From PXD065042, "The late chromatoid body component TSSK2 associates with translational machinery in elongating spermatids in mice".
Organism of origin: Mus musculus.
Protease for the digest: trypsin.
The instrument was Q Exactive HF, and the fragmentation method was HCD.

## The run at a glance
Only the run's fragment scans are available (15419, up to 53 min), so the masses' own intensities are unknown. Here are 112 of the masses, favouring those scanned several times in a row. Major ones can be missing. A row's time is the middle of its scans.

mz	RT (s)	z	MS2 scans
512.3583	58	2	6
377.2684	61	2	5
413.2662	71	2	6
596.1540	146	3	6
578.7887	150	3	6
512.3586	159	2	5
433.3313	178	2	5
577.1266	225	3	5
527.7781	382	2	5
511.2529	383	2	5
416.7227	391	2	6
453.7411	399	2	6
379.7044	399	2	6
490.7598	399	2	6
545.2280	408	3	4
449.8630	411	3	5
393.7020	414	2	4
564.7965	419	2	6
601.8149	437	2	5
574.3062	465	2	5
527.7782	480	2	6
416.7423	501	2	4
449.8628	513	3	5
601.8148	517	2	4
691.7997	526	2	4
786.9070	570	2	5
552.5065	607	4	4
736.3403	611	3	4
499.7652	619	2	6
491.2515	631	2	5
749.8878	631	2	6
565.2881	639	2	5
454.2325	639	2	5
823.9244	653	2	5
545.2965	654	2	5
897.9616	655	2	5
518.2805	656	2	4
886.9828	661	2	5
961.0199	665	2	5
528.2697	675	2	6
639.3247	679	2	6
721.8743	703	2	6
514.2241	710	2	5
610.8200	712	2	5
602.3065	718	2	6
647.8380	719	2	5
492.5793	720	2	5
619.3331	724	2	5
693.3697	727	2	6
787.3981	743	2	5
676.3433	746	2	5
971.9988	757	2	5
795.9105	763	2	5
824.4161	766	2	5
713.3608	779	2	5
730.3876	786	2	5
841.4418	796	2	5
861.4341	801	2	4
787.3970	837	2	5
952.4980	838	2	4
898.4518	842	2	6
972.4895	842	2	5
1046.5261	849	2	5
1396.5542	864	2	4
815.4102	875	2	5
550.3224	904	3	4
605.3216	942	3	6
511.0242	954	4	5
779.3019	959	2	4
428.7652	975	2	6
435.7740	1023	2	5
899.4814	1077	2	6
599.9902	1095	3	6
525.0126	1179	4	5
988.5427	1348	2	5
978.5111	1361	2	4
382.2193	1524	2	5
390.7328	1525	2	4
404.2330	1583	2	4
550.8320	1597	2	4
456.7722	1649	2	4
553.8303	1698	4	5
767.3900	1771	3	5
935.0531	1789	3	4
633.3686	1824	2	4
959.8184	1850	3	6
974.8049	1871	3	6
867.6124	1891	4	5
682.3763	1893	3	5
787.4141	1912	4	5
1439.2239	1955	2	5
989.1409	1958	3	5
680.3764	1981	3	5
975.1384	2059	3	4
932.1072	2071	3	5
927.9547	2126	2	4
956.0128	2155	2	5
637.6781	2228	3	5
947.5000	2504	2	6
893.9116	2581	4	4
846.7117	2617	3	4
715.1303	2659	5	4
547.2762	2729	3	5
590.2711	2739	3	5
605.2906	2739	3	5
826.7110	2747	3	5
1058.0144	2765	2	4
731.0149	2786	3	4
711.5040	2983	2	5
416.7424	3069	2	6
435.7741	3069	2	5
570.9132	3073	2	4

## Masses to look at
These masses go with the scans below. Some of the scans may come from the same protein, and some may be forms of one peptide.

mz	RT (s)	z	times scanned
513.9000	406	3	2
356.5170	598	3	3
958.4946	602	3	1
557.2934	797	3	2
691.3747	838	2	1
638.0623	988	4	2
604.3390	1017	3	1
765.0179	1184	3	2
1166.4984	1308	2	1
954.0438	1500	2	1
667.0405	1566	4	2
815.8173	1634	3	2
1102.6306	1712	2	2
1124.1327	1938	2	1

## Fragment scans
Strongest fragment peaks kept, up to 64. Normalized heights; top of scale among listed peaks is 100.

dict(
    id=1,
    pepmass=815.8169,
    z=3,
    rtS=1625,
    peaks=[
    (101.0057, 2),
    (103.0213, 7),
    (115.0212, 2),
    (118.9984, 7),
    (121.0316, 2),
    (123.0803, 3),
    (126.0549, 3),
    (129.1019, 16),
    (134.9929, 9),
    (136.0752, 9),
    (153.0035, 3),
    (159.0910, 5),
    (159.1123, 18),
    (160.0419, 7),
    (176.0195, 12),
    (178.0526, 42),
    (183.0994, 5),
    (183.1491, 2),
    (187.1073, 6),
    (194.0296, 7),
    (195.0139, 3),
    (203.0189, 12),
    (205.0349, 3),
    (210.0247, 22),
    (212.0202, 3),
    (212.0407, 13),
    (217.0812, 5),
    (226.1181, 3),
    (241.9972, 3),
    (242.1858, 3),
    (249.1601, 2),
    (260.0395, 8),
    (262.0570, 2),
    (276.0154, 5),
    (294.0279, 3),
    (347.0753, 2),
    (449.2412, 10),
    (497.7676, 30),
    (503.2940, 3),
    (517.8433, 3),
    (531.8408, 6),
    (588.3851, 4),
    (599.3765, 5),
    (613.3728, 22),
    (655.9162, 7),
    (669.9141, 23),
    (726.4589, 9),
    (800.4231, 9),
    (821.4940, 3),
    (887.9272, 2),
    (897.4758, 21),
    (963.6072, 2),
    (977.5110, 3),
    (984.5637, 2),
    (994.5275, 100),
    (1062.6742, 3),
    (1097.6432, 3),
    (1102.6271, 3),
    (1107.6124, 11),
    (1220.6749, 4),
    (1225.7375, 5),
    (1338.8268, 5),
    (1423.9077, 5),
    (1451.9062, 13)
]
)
Best hit: IKGLVRAPQVYILPPPAEQLSR
Certainty: 90%
Also possible: none close
Peak assignments: 503.2940 y4 | 800.4231 y7 +PAE | 897.4758 y8 +P | 449.2412 y8 2+ | 994.5275 y9 +P | 497.7676 y9 2+ | 1107.6124 y10 +L | 1102.6271 y20 2+ | 242.1858 b2 +IK | 963.6072 b9 | 1062.6742 b10 +V | 531.8408 b10 2+ | 1225.7375 b11 +Y | 613.3728 b11 2+ | 1338.8268 b12 +I | 669.9141 b12 2+ | 1451.9062 b13 +L | 726.4589 b13 2+ | 977.5110 y9-NH3 | 1423.9077 a13 | 226.1181 PQ internal | 136.0752 imm. Y

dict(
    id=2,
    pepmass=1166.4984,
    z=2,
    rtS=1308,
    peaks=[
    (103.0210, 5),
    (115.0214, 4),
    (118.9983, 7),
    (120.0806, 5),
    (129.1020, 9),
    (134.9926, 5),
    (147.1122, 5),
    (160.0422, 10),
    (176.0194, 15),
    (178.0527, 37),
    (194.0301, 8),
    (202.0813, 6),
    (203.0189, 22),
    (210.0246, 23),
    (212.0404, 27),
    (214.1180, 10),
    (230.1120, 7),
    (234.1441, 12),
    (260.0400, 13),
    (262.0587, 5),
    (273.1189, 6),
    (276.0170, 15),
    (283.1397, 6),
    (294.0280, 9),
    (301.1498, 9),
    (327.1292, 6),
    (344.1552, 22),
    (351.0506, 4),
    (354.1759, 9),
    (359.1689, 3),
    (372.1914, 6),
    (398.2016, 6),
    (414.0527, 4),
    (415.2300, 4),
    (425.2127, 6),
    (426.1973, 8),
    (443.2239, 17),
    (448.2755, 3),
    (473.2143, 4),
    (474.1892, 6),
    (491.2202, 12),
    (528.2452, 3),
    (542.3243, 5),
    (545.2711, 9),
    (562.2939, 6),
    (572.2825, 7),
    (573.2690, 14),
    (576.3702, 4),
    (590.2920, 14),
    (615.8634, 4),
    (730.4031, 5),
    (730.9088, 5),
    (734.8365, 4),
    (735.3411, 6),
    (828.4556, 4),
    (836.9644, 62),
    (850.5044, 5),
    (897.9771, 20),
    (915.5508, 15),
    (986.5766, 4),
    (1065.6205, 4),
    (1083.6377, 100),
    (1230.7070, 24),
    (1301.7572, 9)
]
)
Best hit: unidentified

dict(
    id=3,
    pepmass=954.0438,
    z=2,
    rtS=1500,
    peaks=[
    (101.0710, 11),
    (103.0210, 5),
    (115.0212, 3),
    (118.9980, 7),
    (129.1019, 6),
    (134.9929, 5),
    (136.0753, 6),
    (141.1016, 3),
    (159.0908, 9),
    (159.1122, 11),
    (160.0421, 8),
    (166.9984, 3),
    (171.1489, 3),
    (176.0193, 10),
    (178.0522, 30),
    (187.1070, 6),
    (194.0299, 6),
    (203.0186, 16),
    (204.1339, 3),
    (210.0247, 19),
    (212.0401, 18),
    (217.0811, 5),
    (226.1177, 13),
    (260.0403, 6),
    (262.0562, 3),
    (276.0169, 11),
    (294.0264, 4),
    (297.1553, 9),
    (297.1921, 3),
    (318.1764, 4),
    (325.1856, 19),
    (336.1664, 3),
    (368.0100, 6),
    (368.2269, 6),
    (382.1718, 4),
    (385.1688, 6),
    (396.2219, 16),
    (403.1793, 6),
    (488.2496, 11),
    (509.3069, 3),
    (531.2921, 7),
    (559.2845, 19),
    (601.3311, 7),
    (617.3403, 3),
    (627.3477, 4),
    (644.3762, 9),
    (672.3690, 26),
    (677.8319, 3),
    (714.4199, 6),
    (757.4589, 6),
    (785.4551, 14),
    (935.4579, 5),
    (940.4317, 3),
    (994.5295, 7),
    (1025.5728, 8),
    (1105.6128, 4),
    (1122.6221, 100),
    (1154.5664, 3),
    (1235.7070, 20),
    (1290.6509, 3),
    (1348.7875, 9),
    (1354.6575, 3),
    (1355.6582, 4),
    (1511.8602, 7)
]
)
Best hit: APQVYILPPPAEQLSRK
Certainty: 90%
Also possible: none close
Peak assignments: 1025.5728 y9 | 1122.6221 y10 +P | 1235.7070 y11 +L | 1348.7875 y12 +I | 1511.8602 y13 +Y | 297.1553 b3 +APQ | 396.2219 b4 +V | 559.2845 b5 +Y | 672.3690 b6 +I | 785.4551 b7 +L | 129.1019 y1-H2O | 141.1016 a2 | 368.2269 a4 | 531.2921 a5 | 644.3762 a6 | 757.4589 a7 | 325.1856 PQV internal | 488.2496 PQVY internal | 601.3311 PQVYI internal | 714.4199 PQVYIL internal | 101.0710 imm. Q | 136.0753 imm. Y

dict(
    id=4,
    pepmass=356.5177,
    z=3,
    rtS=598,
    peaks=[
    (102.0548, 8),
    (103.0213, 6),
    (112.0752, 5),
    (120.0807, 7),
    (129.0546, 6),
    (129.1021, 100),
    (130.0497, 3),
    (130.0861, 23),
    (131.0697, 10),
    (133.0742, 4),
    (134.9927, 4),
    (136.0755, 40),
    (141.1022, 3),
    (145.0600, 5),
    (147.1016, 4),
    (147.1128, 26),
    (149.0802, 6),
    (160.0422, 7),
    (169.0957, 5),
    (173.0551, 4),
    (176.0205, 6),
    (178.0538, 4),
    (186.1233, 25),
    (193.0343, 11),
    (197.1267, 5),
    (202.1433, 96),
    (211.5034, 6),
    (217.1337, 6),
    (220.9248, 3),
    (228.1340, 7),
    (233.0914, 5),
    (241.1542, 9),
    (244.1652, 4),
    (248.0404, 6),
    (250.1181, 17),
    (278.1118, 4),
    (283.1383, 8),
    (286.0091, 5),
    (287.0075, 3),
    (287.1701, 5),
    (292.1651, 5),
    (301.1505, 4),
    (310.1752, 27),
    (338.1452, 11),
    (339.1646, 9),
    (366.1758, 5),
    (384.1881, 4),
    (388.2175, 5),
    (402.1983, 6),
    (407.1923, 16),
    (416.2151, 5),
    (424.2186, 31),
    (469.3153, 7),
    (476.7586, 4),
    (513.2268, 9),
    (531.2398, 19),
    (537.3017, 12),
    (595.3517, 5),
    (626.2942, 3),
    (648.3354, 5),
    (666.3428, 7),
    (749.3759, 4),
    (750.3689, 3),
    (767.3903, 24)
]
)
Best hit: KASEDYLNK
Certainty: 75%
Also possible: KASEDLYNK 15%
The order of two neighbouring residues is in doubt.
Peak assignments, assuming the first: 147.1128 y1 +K | 537.3017 y4 +YLN | 287.1701 b3 +KAS | 416.2151 b4 +E | 531.2398 b5 +D | 129.1021 y1-H2O | 130.0861 y1-NH3 | 513.2268 b5-H2O | 388.2175 a4 | 102.0548 imm. E | 136.0755 imm. Y

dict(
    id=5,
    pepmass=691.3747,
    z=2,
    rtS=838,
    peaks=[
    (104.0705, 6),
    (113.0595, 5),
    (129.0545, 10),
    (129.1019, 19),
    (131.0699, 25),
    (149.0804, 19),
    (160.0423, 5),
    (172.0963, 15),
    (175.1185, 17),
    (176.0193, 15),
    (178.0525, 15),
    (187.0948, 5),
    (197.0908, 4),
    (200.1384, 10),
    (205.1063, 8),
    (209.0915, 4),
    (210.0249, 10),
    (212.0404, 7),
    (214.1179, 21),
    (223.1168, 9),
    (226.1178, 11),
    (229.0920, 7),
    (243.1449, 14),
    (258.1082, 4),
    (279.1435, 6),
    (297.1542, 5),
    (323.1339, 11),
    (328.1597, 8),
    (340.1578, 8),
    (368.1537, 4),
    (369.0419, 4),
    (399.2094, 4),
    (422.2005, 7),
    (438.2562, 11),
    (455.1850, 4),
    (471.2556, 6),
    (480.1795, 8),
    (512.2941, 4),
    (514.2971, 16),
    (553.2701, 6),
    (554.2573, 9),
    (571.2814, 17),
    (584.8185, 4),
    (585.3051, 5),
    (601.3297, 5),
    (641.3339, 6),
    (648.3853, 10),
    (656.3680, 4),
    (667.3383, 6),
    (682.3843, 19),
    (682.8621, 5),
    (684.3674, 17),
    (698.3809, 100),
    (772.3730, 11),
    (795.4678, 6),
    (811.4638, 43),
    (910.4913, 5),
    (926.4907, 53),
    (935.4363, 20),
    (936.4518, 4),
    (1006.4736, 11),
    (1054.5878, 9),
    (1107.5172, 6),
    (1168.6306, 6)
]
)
Best hit: VNNKDLPSPIER
Certainty: 99%
Also possible: none close
Peak assignments: 175.1185 y1 +R | 514.2971 y4 +PIE | 601.3297 y5 +S | 698.3809 y6 +P | 811.4638 y7 +L | 926.4907 y8 +D | 1054.5878 y9 +K | 1168.6306 y10 +N | 584.8185 y10 2+ | 214.1179 b2 +VN | 328.1597 b3 +N | 571.2814 b5 +KD | 684.3674 b6 +L | 197.0908 b2-NH3 | 553.2701 b5-H2O | 554.2573 b5-NH3 | 667.3383 b6-NH3 | 656.3680 a6 | 682.8621 precursor-NH3 2+ | 229.0920 NN internal | 243.1449 NK internal | 471.2556 NKDL internal

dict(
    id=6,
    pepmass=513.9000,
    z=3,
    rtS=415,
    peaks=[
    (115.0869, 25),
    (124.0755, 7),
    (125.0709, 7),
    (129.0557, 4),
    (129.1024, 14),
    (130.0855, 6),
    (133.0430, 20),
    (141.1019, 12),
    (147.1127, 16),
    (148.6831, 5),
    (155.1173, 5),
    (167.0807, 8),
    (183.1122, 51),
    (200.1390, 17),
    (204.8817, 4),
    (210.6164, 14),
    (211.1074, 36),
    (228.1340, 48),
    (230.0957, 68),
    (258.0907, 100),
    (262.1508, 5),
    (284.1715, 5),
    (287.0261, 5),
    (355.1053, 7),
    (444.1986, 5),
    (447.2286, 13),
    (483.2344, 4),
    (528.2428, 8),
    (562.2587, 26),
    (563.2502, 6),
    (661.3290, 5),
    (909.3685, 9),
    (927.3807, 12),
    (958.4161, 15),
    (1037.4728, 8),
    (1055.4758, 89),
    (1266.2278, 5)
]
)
Best hit: INPC(+57.02)PPC(+57.02)KEC(+57.02)HK
Certainty: 99%
Also possible: none close
Peak assignments: 147.1127 y1 +K | 284.1715 y2 +H | 444.1986 y3 +C(+57.02) | 958.4161 y7 | 1055.4758 y8 +P | 528.2428 y8 2+ | 228.1340 b2 +IN | 129.1024 y1-H2O | 130.0855 y1-NH3 | 1037.4728 y8-H2O | 211.1074 b2-NH3 | 200.1390 a2 | 483.2344 PPC(+57.02)K internal | 133.0430 imm. C(cam)

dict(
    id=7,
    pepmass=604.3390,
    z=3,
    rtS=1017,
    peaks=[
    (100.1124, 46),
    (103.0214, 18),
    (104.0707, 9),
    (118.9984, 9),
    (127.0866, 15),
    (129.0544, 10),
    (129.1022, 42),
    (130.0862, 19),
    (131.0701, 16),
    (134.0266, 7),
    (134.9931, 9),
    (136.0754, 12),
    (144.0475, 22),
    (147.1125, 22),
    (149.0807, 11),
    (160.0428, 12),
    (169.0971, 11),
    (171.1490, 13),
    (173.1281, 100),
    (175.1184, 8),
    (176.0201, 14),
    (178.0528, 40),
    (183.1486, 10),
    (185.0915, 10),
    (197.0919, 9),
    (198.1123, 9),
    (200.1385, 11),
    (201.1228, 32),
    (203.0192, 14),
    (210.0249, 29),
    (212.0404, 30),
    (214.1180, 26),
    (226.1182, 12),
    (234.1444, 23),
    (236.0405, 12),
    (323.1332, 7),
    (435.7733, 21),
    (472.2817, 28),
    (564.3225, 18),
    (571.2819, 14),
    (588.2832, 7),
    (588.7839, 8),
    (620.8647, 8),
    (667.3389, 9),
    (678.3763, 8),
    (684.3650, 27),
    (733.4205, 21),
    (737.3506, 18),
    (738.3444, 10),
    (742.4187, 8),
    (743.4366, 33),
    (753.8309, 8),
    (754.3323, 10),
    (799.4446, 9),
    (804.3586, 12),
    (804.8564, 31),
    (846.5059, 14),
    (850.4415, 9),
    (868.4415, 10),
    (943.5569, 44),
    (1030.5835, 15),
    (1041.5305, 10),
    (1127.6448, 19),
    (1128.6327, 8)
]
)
Relative to scan 5, this peptide measures about 429.26 Da heavier. The peaks in common include that scan's b2, b5 and b6. Moved by the same mass, divided by the ion's charge: that scan's y4 to 943.5569 (y8 here), y5 to 1030.5835 (y9 here), y6 to 1127.6448 (y10 here), y10 2+ to 799.4446 (y14 2+ here).
Best hit: VNNKDLPSPIERTISK
Certainty: 99%
Also possible: none close
Peak assignments: 147.1125 y1 +K | 234.1444 y2 +S | 733.4205 y6 | 846.5059 y7 +I | 943.5569 y8 +P | 472.2817 y8 2+ | 1030.5835 y9 +S | 1127.6448 y10 +P | 564.3225 y10 2+ | 620.8647 y11 2+ +L | 678.3763 y12 2+ +D | 742.4187 y13 2+ +K | 799.4446 y14 2+ +N | 214.1180 b2 +VN | 571.2819 b5 +NKD | 684.3650 b6 +L | 868.4415 b8 +PS | 129.1022 y1-H2O | 130.0862 y1-NH3 | 197.0919 b2-NH3 | 667.3389 b6-NH3 | 850.4415 b8-H2O

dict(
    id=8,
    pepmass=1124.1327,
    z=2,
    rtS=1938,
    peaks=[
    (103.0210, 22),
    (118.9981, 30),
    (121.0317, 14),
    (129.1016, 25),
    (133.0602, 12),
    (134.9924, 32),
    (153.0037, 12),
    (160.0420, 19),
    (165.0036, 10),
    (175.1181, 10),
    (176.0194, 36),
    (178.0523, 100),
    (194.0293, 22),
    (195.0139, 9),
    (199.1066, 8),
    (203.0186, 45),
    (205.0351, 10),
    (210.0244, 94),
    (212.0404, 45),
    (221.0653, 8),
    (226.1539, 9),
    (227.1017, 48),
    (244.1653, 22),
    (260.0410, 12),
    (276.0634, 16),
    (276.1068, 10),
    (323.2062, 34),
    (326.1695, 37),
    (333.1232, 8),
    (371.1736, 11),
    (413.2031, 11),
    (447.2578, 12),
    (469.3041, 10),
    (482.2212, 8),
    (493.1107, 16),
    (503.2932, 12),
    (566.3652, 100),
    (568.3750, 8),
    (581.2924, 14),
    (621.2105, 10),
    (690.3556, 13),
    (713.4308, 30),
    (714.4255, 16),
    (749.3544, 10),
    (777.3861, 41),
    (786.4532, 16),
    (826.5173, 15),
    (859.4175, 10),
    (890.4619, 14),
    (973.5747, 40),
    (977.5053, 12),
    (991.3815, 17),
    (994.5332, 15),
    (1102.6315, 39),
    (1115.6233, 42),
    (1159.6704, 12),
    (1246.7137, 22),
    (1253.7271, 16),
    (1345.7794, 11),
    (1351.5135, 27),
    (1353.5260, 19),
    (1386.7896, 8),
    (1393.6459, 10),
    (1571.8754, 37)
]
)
Best hit: unidentified

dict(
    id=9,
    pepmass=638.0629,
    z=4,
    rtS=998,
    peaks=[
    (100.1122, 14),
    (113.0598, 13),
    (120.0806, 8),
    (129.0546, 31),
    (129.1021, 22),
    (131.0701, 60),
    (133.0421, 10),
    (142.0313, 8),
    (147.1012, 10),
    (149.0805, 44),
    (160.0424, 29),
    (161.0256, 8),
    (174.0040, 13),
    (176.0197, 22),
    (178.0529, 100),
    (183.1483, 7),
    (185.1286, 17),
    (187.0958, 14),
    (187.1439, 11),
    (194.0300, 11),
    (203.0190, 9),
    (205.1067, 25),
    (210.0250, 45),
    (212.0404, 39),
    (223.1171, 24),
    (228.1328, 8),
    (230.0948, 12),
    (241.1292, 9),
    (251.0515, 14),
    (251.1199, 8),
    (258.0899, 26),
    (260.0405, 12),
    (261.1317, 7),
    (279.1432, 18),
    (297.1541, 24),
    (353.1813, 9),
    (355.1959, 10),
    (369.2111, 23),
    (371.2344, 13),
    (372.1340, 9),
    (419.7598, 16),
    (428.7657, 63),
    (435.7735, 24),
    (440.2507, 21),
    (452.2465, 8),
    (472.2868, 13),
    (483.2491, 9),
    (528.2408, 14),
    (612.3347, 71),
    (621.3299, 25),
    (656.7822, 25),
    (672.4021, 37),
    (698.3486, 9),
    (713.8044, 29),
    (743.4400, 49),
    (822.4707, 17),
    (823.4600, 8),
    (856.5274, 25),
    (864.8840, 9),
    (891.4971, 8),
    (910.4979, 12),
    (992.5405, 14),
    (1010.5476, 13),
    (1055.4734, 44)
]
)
Best hit: KLEPSGPISTINPC(+57.02)PPC(+57.02)KEC(+57.02)HK
Certainty: 90%
Also possible: none close
Peak assignments: 1055.4734 y8 | 528.2408 y8 2+ | 656.7822 y10 2+ +PC(+57.02) | 713.8044 y11 2+ +N | 612.3347 b6 | 355.1959 b7 2+ +P | 822.4707 b8 +I | 1010.5476 b10 +ST | 129.1021 y1-H2O | 891.4971 b9-H2O | 992.5405 b10-H2O | 133.0421 imm. C(cam)

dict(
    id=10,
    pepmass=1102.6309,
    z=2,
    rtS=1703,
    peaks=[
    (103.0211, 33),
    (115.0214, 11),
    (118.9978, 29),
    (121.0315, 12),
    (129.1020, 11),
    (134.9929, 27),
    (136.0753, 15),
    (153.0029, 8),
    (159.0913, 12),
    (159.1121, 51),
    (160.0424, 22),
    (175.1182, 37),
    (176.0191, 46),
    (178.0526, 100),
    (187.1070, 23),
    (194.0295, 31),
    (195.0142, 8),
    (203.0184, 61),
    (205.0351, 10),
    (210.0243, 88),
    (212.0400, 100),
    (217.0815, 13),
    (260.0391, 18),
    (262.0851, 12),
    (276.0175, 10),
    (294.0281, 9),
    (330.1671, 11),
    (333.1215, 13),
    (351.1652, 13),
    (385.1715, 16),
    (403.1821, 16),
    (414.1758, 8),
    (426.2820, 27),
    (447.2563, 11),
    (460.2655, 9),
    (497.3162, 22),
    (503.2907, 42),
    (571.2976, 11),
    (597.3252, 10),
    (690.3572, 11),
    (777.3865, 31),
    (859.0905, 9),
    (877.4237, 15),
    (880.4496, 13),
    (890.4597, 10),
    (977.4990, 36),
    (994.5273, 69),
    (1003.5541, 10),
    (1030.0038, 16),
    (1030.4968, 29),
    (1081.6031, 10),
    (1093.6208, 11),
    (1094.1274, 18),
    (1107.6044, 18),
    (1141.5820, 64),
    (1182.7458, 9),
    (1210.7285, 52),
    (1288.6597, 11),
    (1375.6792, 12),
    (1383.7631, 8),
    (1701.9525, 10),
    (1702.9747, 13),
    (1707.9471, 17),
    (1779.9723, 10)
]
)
Against scan 1, this peptide measures about 241.18 Da lighter. The peaks in common include that scan's y4, y9 and y10. Moved by the same mass: scan 1's b13 to 1210.7285 (b11 here).
Best hit: GLVRAPQVYILPPPAEQLSR
Certainty: 90%
Also possible: none close
Peak assignments: 175.1182 y1 +R | 503.2907 y4 +QLS | 994.5273 y9 | 1107.6044 y10 +L | 1383.7631 y12 +YI | 1707.9471 y15 +PQV | 426.2820 b4 | 497.3162 b5 +A | 1210.7285 b11 | 1701.9525 b16 | 880.4496 y8-NH3 | 977.4990 y9-NH3 | 1093.6208 precursor-H2O 2+ | 1094.1274 precursor-NH3 2+ | 136.0753 imm. Y

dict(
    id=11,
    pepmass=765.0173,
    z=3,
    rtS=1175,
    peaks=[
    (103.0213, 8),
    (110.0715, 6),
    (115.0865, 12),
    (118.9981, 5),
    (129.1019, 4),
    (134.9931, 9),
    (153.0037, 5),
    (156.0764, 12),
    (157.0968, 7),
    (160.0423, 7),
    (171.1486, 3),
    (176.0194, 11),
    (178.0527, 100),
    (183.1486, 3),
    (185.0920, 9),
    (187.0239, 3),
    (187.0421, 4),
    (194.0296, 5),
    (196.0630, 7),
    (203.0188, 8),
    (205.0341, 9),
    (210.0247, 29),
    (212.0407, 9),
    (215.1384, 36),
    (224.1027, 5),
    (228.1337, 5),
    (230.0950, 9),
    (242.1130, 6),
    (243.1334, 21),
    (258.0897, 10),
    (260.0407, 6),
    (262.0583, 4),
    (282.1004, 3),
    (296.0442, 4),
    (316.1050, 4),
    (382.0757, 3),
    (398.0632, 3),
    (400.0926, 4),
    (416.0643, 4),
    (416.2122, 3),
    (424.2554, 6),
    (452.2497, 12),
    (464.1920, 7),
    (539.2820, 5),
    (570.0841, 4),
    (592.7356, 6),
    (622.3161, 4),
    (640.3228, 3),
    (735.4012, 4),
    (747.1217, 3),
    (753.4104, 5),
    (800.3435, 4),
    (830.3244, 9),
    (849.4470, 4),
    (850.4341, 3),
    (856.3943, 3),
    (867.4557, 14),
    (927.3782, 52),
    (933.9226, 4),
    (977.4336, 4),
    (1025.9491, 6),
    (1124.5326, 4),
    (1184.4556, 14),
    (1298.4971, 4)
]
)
Best hit: LEPSGPISTINPC(+57.02)PPC(+57.02)KEC(+57.02)H
Certainty: 99%
Also possible: none close
Peak assignments: 156.0764 y1 +H | 316.1050 y2 +C(+57.02) | 830.3244 y6 | 927.3782 y7 +P | 464.1920 y7 2+ | 1184.4556 y9 +PC(+57.02) | 592.7356 y9 2+ | 1298.4971 y10 +N | 800.3435 y13 2+ +STI | 933.9226 y16 2+ +GPI | 977.4336 y17 2+ +S | 1025.9491 y18 2+ +P | 243.1334 b2 +LE | 215.1384 a2 | 224.1027 PSG-H2O internal | 242.1130 PSG internal | 416.2122 STIN internal | 452.2497 PSGPI internal | 539.2820 PSGPIS internal | 110.0715 imm. H

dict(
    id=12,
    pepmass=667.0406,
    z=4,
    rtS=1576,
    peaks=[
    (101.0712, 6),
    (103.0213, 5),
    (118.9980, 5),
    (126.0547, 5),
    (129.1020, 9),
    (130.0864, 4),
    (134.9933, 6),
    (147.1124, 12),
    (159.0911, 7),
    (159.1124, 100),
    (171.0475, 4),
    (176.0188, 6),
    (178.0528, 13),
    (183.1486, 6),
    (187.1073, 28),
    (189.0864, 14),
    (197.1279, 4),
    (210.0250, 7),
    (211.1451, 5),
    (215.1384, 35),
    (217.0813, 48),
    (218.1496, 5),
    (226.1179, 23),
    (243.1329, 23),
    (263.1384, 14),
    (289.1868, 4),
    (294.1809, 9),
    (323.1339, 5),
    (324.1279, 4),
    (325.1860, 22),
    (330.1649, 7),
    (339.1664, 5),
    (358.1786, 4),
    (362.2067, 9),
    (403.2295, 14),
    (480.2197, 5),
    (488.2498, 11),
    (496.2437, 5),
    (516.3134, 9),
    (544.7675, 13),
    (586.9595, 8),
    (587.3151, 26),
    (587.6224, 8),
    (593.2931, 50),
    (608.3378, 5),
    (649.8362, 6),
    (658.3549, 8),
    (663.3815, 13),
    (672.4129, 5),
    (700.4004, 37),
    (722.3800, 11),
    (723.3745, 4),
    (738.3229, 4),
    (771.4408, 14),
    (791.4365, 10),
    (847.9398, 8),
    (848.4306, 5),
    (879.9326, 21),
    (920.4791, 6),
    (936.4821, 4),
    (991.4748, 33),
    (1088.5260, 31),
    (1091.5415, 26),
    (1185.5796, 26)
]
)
Best hit: not identified

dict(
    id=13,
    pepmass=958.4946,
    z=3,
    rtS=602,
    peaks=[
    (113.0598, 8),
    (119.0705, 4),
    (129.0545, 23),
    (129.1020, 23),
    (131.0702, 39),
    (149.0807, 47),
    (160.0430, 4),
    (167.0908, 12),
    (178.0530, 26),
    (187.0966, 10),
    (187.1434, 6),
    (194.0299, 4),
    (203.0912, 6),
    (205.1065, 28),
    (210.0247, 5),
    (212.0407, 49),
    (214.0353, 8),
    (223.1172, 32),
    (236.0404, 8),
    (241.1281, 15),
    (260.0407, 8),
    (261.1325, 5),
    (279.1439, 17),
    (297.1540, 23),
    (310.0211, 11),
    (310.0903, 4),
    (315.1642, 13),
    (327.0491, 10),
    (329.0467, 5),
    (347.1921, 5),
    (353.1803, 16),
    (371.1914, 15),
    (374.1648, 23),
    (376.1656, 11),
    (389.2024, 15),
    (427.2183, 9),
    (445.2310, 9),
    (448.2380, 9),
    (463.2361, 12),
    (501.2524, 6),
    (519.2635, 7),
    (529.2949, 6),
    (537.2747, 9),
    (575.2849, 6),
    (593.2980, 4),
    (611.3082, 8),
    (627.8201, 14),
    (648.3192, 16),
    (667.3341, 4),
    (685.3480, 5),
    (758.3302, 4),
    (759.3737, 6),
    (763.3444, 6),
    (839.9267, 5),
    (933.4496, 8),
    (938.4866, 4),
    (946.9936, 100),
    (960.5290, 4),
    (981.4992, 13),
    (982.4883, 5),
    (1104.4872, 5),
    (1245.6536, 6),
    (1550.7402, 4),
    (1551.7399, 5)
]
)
Best hit: REQLDLGRATGPKPDSSHFISGSASEK isolated at M+3
Certainty: 60%
Also possible: none close
Peak assignments: 261.1325 y5 2+ | 463.2361 y9 2+ | 575.2849 y11 2+ +SH | 129.1020 y1-H2O

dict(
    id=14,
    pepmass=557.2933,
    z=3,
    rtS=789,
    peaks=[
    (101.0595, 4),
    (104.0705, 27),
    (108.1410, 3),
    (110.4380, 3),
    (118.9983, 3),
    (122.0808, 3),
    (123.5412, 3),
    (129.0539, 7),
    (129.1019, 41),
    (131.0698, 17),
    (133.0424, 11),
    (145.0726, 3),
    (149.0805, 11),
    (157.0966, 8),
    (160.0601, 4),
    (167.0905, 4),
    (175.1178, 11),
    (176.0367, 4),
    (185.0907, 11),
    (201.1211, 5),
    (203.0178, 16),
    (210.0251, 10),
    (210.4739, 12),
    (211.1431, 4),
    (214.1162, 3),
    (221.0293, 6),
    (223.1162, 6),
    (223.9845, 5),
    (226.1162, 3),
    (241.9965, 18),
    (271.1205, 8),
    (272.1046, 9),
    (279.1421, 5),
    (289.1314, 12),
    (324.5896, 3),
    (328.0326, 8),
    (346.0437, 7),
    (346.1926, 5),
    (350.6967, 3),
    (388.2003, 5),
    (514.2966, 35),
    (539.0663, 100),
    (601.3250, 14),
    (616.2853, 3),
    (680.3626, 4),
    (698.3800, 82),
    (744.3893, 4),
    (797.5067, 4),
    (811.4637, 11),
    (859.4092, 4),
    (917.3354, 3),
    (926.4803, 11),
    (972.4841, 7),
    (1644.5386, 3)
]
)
Relative to scan 5, the neutral mass is about 288.12 Da heavier. Shared peaks include that scan's y1, y4, y5, y6, y7 and y8. Shifted by that mass: that scan's b3 to 616.2853 (b5 here), b5 to 859.4092 (b7 here), b6 to 972.4841 (b8 here).
Best hit: C(+57.02)KVNNKDLPSPIER
Certainty: 98%
Also possible: none close
Peak assignments: 175.1178 y1 +R | 514.2966 y4 +PIE | 601.3250 y5 +S | 698.3800 y6 +P | 811.4637 y7 +L | 926.4803 y8 +D | 289.1314 b2 +C(+57.02)K | 145.0726 b2 2+ | 388.2003 b3 +V | 616.2853 b5 +NN | 744.3893 b6 +K | 859.4092 b7 +D | 972.4841 b8 +L | 680.3626 y6-H2O | 271.1205 b2-H2O | 272.1046 b2-NH3 | 133.0424 a1

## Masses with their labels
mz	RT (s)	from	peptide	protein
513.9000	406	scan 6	INPC(+57.02)PPC(+57.02)KEC(+57.02)HK	Ighg2b
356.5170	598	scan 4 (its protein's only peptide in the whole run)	KASEDYLNK (uncertain)	Tssk4, if the peptide is right (rests on one peptide)
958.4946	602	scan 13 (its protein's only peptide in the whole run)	REQLDLGRATGPKPDSSHFISGSASEK isolated at M+3 (uncertain)	Lmo7, if the peptide is right (rests on one peptide)
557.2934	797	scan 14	C(+57.02)KVNNKDLPSPIER	Ighg2b
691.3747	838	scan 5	VNNKDLPSPIER	Ighg2b
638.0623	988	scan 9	KLEPSGPISTINPC(+57.02)PPC(+57.02)KEC(+57.02)HK	Ighg2b
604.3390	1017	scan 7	VNNKDLPSPIERTISK	Ighg2b
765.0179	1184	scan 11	LEPSGPISTINPC(+57.02)PPC(+57.02)KEC(+57.02)H	Ighg2b
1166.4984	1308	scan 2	no label	-
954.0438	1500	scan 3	APQVYILPPPAEQLSRK	Ighg2b
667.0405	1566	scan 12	no label	-
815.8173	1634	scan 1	IKGLVRAPQVYILPPPAEQLSR	Ighg2b
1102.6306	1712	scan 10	GLVRAPQVYILPPPAEQLSR	Ighg2b
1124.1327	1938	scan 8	no label	-

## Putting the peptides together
- Scans 1, 3, 5, 6, 7, 9, 10, 11 and 14: 9 peptides of Immunoglobulin heavy constant gamma 2B (Ighg2b, P01867). These scans cover residues 95-116 and 209-249 of its 404 residues.